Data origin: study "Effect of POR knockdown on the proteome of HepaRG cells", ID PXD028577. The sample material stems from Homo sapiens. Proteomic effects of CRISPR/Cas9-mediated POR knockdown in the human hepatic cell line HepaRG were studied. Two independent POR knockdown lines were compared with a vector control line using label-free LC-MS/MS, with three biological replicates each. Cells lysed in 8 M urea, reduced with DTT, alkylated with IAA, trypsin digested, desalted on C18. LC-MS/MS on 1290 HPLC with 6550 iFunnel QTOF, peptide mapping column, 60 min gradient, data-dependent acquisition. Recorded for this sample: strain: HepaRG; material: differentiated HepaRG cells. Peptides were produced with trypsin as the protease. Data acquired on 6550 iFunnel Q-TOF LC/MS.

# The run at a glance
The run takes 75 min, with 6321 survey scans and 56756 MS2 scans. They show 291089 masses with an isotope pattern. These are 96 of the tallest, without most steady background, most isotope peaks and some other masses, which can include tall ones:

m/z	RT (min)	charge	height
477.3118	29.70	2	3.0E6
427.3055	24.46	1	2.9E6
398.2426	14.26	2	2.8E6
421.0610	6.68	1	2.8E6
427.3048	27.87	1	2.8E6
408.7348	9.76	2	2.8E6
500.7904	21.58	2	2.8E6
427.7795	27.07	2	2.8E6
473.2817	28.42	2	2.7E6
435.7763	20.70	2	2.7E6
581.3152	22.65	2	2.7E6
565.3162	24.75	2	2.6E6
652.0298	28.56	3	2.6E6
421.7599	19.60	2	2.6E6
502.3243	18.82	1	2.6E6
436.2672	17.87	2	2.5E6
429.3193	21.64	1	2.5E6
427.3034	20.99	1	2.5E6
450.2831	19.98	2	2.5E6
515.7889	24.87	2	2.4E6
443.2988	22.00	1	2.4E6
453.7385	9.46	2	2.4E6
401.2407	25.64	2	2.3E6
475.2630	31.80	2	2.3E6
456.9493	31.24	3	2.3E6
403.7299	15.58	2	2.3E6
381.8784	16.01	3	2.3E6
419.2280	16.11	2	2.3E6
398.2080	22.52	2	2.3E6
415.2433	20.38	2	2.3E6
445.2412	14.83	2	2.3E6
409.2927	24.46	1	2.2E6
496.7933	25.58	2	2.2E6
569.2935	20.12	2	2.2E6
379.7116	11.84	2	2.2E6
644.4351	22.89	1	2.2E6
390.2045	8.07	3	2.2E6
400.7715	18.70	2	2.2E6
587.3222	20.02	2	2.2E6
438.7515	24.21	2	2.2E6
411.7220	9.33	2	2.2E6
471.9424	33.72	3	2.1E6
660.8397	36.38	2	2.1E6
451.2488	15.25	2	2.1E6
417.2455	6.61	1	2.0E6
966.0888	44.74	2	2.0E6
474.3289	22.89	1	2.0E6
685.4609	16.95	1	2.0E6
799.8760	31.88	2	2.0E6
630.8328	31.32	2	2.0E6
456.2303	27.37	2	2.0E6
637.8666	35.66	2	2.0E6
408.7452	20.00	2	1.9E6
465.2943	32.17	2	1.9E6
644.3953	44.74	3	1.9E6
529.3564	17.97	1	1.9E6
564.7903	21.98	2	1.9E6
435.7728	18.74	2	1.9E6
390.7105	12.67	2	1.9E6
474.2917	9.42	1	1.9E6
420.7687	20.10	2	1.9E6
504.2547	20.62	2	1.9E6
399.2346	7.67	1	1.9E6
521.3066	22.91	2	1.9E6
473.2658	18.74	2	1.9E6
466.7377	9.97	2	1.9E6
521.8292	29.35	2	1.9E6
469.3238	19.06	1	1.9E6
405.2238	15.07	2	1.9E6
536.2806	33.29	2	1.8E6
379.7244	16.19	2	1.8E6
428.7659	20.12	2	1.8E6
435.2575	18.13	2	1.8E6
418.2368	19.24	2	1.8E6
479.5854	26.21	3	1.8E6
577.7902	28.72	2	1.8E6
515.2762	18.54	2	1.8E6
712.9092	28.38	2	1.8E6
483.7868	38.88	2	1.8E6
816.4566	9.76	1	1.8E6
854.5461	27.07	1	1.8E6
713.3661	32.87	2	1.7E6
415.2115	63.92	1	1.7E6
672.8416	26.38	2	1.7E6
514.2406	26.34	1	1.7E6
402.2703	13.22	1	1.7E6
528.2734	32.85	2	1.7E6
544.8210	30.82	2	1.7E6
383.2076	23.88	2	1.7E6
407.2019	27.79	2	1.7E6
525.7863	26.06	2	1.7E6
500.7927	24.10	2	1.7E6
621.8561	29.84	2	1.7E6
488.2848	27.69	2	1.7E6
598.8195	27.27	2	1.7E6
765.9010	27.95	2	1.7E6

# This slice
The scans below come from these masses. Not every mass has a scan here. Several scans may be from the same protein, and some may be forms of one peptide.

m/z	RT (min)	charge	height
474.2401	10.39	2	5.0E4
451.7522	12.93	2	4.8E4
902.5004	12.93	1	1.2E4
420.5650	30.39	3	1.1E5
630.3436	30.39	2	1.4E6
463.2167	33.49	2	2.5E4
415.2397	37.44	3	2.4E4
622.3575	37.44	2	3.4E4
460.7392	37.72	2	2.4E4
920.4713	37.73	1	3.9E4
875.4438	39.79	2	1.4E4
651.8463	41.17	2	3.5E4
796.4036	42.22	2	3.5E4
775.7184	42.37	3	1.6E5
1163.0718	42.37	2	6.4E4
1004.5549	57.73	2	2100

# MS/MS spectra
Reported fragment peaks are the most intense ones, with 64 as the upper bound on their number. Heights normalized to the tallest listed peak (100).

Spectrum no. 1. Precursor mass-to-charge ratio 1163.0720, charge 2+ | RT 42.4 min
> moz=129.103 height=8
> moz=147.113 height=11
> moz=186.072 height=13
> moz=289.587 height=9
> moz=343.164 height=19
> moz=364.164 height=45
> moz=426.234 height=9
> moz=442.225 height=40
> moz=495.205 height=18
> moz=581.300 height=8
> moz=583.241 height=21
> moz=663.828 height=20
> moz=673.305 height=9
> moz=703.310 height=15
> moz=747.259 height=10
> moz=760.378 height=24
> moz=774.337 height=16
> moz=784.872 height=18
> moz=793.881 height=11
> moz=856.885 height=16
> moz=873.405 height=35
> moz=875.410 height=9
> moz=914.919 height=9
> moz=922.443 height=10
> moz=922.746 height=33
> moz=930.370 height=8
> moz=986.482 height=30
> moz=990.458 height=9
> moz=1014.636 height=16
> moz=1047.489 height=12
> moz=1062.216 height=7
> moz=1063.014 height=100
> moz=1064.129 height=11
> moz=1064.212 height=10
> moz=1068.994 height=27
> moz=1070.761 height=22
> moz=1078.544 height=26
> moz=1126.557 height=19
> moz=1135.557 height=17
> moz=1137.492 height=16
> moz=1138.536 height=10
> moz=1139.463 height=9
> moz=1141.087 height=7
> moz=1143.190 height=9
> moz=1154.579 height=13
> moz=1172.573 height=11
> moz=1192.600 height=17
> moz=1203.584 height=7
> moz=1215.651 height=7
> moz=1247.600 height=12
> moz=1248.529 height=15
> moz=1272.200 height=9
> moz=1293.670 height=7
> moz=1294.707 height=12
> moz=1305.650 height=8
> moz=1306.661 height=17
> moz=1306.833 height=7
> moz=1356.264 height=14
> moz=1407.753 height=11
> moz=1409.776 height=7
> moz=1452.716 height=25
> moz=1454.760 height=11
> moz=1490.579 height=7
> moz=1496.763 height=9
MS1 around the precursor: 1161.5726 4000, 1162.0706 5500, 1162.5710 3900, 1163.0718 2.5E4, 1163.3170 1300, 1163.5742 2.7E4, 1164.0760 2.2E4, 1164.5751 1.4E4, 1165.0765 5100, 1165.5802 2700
Ion assignments:
* 1063.014 = y22^2
* 364.164 = y3
* 442.225 = b5
* 873.405 = b9
* 1078.544 = y11
* 1452.716 = y15
* 495.205 = y4
* 1135.557 = y12
* 774.337 = b8
* 703.310 = b7
* 1154.579 = precursor-NH3^2
* 1247.600 = b13
* 147.113 = y1
* 1172.573 = b12-H2O
* 922.443 = y9
* 129.103 = y1-H2O
* 1305.650 = y14
Match: VTPGSTC(+57.02)AVFGLGGVGLSAVMGC(+57.02)K - 99%

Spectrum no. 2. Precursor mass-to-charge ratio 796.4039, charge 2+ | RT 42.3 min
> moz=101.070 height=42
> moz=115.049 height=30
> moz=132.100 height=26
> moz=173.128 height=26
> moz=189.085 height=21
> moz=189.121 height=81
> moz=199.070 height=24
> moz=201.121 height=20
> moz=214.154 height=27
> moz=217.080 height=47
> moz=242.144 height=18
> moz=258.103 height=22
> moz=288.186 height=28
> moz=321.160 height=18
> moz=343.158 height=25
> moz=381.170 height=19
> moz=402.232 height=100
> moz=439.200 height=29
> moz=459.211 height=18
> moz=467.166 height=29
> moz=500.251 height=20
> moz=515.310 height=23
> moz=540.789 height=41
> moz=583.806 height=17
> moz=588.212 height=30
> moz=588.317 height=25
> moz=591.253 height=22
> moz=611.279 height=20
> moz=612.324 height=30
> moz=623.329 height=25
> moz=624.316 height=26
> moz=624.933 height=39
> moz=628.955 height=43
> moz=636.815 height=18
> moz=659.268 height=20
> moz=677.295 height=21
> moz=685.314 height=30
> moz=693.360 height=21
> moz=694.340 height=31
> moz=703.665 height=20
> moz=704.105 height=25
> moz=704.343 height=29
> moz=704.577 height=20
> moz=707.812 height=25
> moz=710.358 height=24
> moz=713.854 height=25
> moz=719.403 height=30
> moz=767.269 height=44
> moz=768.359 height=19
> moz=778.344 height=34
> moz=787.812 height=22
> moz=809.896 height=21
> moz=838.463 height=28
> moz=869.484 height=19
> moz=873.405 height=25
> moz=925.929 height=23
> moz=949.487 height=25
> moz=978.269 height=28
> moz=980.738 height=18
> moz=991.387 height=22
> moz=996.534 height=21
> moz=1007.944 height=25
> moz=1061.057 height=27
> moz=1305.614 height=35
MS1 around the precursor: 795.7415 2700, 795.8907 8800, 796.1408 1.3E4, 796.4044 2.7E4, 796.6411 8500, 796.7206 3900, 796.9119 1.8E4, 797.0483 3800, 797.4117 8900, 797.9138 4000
Ion assignments:
* 402.232 = y5
* 189.121 = y2
* 719.403 = y8
* 288.186 = y3
* 173.128 = a2
* 132.100 = y1
* 873.405 = b9
* 343.158 = internal TPGS
* 515.310 = y6
* 201.121 = b2
Match: VTPGSTC(+57.02)AVFGLGGVGL - 75%

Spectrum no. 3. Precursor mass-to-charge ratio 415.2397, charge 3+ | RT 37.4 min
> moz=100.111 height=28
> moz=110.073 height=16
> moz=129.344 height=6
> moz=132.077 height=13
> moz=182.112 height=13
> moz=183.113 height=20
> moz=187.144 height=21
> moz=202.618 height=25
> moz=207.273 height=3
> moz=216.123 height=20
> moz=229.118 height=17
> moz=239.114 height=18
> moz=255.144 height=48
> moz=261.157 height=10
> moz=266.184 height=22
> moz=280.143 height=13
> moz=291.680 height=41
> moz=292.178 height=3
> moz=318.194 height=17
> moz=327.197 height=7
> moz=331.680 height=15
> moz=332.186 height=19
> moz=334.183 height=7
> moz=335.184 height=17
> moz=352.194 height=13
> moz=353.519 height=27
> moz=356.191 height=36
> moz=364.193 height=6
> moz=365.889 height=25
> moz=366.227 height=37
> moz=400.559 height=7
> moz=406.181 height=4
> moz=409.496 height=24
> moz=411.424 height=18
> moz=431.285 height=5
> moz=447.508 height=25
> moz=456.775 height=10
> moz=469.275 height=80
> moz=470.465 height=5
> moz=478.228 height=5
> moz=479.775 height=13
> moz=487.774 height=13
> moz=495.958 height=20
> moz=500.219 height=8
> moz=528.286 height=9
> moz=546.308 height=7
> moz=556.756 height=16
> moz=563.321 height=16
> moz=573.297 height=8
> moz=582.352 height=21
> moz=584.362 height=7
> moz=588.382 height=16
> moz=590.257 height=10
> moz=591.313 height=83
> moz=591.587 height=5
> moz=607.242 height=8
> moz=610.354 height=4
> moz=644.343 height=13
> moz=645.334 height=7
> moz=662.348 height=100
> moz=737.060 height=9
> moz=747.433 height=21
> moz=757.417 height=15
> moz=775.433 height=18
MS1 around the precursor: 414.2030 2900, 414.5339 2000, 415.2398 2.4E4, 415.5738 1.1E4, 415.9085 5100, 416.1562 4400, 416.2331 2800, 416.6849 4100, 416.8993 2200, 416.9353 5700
Ion assignments:
* 662.348 = b6
* 591.313 = b5
* 469.275 = y4
* 255.144 = y2
* 291.680 = y5^2
* 356.191 = y3
* 747.433 = a7
* 582.352 = y5
* 775.433 = b7
* 239.114 = internal TH
* 318.194 = y6-H2O^2
* 229.118 = internal LD
* 110.073 = imm. H
* 331.680 = b6^2
* 757.417 = b7-H2O
* 644.343 = b6-H2O
* 352.194 = internal ITH
* 573.297 = b5-H2O
* 327.197 = y6^2
* 645.334 = b6-NH3
* 334.183 = internal ITH-H2O
Match: KFSLDALITHV - 98%

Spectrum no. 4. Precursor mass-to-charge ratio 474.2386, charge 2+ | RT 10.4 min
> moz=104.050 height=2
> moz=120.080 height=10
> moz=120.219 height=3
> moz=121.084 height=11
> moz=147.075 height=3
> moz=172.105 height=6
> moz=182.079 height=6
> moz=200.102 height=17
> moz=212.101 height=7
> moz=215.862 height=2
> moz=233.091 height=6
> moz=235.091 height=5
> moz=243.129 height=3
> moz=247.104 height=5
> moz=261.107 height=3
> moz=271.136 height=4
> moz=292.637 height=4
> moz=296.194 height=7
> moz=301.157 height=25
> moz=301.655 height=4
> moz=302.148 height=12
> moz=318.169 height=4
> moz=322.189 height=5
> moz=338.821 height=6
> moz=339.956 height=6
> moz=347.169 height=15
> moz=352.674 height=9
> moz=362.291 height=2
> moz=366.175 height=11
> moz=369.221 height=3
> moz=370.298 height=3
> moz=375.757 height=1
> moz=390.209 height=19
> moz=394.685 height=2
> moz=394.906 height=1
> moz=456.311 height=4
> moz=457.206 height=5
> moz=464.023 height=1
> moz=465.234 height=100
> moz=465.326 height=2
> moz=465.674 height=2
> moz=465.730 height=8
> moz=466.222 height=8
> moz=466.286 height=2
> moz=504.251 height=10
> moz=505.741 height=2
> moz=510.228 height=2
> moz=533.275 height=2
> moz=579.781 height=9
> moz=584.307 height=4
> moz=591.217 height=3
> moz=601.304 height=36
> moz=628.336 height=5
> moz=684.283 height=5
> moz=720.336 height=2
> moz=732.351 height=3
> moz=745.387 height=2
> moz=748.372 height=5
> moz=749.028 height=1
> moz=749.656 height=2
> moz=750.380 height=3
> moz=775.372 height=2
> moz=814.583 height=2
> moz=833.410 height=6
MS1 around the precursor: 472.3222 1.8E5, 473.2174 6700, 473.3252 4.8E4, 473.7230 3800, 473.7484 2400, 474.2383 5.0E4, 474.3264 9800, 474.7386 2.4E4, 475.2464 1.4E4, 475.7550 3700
Ion assignments:
* 465.234 = precursor-H2O^2
* 601.304 = y5
* 301.157 = y5^2
* 390.209 = y3
* 200.102 = b2
* 347.169 = b3
* 366.175 = y6-NH3^2
* 504.251 = y4
* 120.080 = imm. F
* 212.101 = internal PN
* 172.105 = a2
* 748.372 = y6
Match: QAFPNTNR - 95%

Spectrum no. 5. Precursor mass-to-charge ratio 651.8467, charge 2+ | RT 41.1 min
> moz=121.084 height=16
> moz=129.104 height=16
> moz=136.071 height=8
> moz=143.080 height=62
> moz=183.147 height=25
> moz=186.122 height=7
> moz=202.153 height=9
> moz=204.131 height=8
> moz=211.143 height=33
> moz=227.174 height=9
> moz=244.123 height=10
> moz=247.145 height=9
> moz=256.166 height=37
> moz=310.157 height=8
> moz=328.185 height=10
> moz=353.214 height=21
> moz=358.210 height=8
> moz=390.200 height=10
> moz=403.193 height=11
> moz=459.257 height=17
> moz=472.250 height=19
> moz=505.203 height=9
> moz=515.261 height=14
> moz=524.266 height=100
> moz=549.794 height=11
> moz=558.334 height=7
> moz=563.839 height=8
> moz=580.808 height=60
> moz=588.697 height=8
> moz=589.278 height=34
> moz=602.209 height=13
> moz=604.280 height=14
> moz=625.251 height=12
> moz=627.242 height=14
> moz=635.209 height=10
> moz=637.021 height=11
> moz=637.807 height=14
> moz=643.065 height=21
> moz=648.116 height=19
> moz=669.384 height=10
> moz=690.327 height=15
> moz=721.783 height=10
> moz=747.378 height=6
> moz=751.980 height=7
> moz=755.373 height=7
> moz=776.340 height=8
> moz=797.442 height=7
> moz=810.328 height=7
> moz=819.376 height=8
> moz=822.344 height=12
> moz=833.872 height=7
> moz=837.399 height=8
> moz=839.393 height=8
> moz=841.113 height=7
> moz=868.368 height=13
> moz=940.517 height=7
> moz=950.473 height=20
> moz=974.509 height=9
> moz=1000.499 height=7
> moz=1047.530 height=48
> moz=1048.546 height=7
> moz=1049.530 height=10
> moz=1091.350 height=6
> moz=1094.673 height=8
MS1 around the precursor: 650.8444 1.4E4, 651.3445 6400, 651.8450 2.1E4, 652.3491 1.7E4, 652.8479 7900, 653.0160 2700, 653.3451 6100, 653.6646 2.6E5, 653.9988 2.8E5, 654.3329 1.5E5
Ion assignments:
* 524.266 = y9^2
* 143.080 = b1
* 580.808 = y10^2
* 1047.530 = y9
* 256.166 = b2
* 589.278 = y5
* 211.143 = internal IP
* 183.147 = internal IP-CO
* 353.214 = b3
* 950.473 = y8
* 459.257 = internal PLFT
* 129.104 = y1-H2O
* 690.327 = y6
* 515.261 = y9-H2O^2
* 837.399 = y7
* 358.210 = internal PLF
* 819.376 = y7-H2O
* 204.131 = y2
* 186.122 = y2-H2O
Match: (+43.01)-VIPLFTPQC(+57.02)GK - 90%

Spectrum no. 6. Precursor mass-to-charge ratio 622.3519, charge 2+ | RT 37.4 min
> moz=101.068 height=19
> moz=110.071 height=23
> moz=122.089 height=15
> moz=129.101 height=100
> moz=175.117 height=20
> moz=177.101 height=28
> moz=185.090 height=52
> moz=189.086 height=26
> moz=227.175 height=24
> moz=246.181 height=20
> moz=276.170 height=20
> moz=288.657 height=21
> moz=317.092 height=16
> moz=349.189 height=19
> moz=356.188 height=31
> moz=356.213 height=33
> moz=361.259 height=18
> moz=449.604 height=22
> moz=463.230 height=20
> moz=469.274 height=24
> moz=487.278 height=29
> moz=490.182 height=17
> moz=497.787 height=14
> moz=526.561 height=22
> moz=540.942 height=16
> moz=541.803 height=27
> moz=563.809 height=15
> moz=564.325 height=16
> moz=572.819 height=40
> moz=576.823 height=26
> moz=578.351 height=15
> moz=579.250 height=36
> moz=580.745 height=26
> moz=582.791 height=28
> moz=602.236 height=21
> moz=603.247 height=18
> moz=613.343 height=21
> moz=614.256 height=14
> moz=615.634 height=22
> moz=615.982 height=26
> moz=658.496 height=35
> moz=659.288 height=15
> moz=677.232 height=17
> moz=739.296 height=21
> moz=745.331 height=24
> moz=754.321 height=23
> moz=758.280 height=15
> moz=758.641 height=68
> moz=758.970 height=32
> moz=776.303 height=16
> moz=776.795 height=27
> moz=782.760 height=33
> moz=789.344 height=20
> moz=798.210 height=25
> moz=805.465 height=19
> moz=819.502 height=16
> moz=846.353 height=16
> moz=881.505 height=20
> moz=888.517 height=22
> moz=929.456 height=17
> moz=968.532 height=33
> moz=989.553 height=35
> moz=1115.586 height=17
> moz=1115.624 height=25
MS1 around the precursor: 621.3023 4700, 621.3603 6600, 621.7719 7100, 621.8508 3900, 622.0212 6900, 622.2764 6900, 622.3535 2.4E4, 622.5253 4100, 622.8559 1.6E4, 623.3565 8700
Ion assignments:
* 989.553 = b9
* 968.532 = y9
* 356.188 = y3
* 1115.624 = y10
* 469.274 = y4
* 110.071 = imm. H
* 888.517 = b8
* 613.343 = precursor-H2O^2
* 881.505 = y8
* 276.170 = b2
* 563.809 = b10^2
Match: KFSLDALITHV - 99%

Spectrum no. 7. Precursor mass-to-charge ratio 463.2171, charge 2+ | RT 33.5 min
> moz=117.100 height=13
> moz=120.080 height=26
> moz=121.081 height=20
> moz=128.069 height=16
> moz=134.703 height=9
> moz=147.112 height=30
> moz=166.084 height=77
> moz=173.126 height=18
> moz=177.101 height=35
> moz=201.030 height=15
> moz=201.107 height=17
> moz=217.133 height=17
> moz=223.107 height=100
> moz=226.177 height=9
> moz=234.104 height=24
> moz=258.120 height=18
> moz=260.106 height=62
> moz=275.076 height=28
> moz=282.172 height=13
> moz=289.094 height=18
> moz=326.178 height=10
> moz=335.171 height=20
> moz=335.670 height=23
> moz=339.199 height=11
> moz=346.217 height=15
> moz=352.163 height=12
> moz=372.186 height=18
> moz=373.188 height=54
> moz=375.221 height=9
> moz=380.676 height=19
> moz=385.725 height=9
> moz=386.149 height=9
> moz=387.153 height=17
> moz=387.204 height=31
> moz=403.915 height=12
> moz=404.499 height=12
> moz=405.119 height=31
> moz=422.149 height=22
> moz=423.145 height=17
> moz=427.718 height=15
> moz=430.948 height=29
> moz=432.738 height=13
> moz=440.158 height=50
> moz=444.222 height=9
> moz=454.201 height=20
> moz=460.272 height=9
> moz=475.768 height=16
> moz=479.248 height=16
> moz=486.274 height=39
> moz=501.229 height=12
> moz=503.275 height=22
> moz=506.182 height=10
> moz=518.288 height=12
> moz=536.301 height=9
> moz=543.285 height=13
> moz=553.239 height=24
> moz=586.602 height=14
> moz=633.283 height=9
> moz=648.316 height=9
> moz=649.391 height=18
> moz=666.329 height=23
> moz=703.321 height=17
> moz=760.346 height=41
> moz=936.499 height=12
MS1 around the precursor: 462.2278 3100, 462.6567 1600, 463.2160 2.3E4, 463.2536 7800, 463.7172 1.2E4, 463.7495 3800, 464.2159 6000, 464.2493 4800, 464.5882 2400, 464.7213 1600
Ion assignments:
* 223.107 = y2
* 166.084 = y1
* 260.106 = b2
* 373.188 = b3
* 440.158 = y4
* 760.346 = b7
* 486.274 = b4
* 387.204 = internal C(+57.02)LI
* 120.080 = imm. F
* 553.239 = y5
* 666.329 = y6
* 422.149 = y4-H2O
* 454.201 = precursor-H2O^2
* 703.321 = b6
* 543.285 = b5
* 444.222 = internal C(+57.02)LIG
Match: VC(+57.02)LIGC(+57.02)GF - 75%; or VC(+57.02)LLGC(+57.02)GF - 25%
Mass alone cannot separate the I and L versions.

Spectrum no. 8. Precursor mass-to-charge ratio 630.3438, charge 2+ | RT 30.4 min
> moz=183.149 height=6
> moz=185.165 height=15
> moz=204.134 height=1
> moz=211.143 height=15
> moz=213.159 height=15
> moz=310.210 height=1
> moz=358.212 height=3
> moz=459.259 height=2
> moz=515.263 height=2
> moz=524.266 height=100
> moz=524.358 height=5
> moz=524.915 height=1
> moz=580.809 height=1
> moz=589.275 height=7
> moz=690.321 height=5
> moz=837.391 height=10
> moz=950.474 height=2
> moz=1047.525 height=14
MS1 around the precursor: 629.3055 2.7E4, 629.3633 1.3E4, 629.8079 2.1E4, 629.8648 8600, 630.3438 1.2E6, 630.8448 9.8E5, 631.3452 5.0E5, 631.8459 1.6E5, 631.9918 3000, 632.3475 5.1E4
Against scan 5, the neutral mass is about 43.01 Da lighter. Shared peaks include scan 5's y2, y5, y6, y7, y8, y9, y9^2 and y10^2. Moved by the same mass: that scan's b2 to 213.159, b3 to 310.210.
Ion assignments:
* 524.266 = y9^2
* 213.159 = b2
* 211.143 = internal IP
* 185.165 = a2
* 1047.525 = y9
* 837.391 = y7
* 589.275 = y5
* 183.149 = internal IP-CO
* 690.321 = y6
* 358.212 = internal PLF
* 459.259 = internal PLFT
* 950.474 = y8
* 515.263 = y9-H2O^2
* 310.210 = b3
* 580.809 = y10^2
* 204.134 = y2
Match: VIPLFTPQC(+57.02)GK - 99%

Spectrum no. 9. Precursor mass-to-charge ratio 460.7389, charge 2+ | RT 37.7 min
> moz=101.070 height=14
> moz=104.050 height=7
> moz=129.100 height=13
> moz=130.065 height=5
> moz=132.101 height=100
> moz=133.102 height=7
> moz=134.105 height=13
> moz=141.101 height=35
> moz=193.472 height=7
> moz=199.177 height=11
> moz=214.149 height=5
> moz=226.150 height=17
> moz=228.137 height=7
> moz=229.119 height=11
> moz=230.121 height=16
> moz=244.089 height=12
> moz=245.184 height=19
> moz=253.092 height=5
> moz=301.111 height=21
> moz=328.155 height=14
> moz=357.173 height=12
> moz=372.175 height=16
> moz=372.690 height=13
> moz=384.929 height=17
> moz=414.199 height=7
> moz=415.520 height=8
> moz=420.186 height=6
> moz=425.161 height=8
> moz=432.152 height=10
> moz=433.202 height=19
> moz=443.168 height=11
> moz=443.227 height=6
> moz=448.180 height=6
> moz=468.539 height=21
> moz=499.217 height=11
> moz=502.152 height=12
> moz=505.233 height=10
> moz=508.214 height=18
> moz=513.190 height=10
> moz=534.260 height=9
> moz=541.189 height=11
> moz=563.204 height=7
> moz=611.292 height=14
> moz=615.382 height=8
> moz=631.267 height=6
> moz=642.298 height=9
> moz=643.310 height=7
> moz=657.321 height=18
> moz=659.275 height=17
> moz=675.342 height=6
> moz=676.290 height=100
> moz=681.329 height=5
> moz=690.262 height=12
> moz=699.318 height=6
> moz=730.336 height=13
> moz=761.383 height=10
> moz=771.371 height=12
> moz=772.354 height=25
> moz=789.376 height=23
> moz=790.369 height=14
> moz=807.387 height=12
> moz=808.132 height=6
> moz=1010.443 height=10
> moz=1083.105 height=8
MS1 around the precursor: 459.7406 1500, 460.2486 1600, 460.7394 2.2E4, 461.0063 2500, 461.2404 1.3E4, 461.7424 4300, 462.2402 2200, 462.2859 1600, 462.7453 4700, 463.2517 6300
Ion assignments:
* 132.101 = y1
* 676.290 = b6
* 772.354 = b7-NH3
* 789.376 = b7
* 301.111 = internal NEG
* 245.184 = y2
* 659.275 = b6-NH3
* 790.369 = y7-NH3
* 357.173 = b3
* 771.371 = b7-H2O
* 807.387 = y7
* 761.383 = a7
* 133.102 = y1 13C
* 228.137 = b2
* 414.199 = b4
* 448.180 = internal NEGF
* 675.342 = y6-H2O
Match: INEGFDLL - 98%

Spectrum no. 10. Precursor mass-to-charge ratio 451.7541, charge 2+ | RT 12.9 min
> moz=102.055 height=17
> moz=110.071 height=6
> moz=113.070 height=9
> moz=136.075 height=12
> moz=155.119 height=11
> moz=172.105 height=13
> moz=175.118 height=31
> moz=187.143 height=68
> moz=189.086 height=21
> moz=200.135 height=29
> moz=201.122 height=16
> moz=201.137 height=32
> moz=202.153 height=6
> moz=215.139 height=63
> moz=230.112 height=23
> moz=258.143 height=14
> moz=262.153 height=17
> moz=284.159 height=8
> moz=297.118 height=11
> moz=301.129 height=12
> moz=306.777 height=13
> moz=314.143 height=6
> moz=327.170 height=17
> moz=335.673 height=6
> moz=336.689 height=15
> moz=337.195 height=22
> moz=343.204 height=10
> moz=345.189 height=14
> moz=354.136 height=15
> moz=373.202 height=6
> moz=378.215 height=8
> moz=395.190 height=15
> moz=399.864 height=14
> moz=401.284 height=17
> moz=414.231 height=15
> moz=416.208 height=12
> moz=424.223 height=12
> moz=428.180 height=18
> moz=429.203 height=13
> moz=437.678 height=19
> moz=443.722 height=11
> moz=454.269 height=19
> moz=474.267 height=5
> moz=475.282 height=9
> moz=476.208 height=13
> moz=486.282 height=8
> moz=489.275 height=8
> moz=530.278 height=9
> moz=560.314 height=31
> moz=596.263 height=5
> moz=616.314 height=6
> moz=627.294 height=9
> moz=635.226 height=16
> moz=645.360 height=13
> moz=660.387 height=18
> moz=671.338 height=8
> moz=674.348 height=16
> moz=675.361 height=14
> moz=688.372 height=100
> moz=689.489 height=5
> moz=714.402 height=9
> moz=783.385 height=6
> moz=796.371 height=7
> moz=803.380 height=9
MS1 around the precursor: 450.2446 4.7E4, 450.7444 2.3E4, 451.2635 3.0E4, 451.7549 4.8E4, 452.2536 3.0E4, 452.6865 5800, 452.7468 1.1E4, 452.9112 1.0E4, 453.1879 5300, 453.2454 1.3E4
Ion assignments:
* 688.372 = y6
* 187.143 = a2
* 215.139 = b2
* 560.314 = y5
* 175.118 = y1
* 262.153 = y2
* 414.231 = b4
* 343.204 = b3
* 671.338 = y6-NH3
* 489.275 = y4
* 314.143 = internal QAN
Match: TIQANLSR - 99%

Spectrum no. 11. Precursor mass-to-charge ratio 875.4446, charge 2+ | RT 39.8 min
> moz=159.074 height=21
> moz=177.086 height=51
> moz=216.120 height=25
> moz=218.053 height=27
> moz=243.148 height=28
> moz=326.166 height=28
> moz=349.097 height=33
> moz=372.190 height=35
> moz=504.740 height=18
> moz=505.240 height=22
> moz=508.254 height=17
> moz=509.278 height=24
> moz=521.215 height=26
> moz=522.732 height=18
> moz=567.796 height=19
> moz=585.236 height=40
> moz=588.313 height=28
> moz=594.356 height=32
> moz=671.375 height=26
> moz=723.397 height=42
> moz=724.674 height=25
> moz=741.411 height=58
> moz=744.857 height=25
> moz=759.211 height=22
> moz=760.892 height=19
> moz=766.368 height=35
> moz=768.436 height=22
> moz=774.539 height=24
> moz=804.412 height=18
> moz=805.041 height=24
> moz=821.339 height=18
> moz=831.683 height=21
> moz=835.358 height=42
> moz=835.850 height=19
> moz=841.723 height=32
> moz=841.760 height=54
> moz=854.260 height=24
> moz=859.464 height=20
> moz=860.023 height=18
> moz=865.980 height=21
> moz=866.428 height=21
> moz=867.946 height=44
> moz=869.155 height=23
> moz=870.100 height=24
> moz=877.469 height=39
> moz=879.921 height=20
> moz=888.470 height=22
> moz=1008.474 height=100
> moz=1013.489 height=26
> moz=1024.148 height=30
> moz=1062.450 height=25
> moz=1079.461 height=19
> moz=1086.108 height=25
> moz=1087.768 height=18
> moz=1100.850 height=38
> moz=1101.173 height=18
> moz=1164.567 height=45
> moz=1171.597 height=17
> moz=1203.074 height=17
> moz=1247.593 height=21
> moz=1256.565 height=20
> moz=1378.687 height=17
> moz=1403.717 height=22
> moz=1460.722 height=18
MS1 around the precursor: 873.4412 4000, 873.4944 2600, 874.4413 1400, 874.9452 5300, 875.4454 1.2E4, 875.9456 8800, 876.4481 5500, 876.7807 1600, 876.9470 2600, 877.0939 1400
Ion assignments:
* 177.086 = y2
* 877.469 = y10
* 1403.717 = b15
* 159.074 = y2-H2O
* 866.428 = precursor-H2O^2
* 1247.593 = b13
* 859.464 = y10-H2O
* 1460.722 = b16
Match: VTPGSTC(+57.02)AVFGLGGVGLSA - 65%

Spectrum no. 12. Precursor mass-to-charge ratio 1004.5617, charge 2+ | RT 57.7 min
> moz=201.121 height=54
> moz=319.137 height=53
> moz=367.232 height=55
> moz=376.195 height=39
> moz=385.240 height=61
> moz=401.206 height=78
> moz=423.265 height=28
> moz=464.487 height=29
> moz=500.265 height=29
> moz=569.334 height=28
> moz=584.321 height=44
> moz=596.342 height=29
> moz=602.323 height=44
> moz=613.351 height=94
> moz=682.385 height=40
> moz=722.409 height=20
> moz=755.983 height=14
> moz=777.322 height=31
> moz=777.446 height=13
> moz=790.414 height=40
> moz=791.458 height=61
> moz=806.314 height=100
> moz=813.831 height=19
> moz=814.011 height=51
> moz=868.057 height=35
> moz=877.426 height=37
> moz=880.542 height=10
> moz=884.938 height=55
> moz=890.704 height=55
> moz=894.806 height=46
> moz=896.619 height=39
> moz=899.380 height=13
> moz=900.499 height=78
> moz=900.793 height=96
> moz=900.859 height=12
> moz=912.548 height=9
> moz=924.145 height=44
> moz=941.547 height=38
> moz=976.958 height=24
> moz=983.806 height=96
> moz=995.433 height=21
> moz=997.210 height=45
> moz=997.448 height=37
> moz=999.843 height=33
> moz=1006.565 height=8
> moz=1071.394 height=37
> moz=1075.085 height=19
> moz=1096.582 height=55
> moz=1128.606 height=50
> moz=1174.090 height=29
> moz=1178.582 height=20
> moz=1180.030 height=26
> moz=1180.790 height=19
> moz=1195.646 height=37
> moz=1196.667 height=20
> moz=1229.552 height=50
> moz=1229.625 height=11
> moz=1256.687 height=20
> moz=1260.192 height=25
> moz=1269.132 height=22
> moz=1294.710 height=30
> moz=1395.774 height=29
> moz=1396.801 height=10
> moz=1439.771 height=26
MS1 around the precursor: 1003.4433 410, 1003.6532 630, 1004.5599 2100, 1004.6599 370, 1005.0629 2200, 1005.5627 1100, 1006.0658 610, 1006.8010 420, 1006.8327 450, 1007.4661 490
Ion assignments:
* 613.351 = b6
* 385.240 = b4
* 1096.582 = y8
* 367.232 = b4-H2O
* 201.121 = b2
* 1195.646 = y9
* 1294.710 = y10
* 1395.774 = y11
* 500.265 = b5
* 423.265 = y3
* 722.409 = y5
* 912.548 = b9
Match: VTLADITVVC(+57.02)TLLWLYK - 99%

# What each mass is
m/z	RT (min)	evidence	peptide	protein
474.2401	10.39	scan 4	QAFPNTNR	EEF1G
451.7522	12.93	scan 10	TIQANLSR	PIPOX
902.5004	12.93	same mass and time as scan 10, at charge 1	TIQANLSR	PIPOX
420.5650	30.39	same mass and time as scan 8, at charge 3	VIPLFTPQC(+57.02)GK	ADH1B (or a close relative)
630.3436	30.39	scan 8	VIPLFTPQC(+57.02)GK	ADH1B (or a close relative)
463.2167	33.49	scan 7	VC(+57.02)LIGC(+57.02)GF (I or L uncertain)	ADH1B (or a close relative)
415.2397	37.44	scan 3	KFSLDALITHV	ADH1B (or a close relative)
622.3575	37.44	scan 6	KFSLDALITHV	ADH1B (or a close relative)
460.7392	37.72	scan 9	INEGFDLL	ADH1B (or a close relative)
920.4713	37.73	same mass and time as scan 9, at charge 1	INEGFDLL	ADH1B (or a close relative)
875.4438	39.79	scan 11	VTPGSTC(+57.02)AVFGLGGVGLSA (uncertain)	ADH1B (or a close relative), if the peptide is right
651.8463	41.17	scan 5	(+43.01)-VIPLFTPQC(+57.02)GK	ADH1B (or a close relative)
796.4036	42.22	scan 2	VTPGSTC(+57.02)AVFGLGGVGL (uncertain)	ADH1B (or a close relative), if the peptide is right
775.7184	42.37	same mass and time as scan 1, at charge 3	VTPGSTC(+57.02)AVFGLGGVGLSAVMGC(+57.02)K	ADH1B (or a close relative)
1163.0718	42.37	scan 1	VTPGSTC(+57.02)AVFGLGGVGLSAVMGC(+57.02)K	ADH1B (or a close relative)
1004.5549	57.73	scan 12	VTLADITVVC(+57.02)TLLWLYK	EEF1G

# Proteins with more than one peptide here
- Scans 1, 3, 5, 6, 7, 8 and 9: 5 peptides of All-trans-retinol dehydrogenase [NAD(+)] ADH1B (ADH1B, P00325). These scans cover residues 90-100, 170-177, 190-213, 340-350 and 356-363 of its 375 residues. Each could also come from a close relative. Scans 2 and 11 may belong here too.
- Scans 4 and 12: 2 peptides of Elongation factor 1-gamma (EEF1G, P26641). These scans cover residues 157-173 and 182-189 of its 437 residues.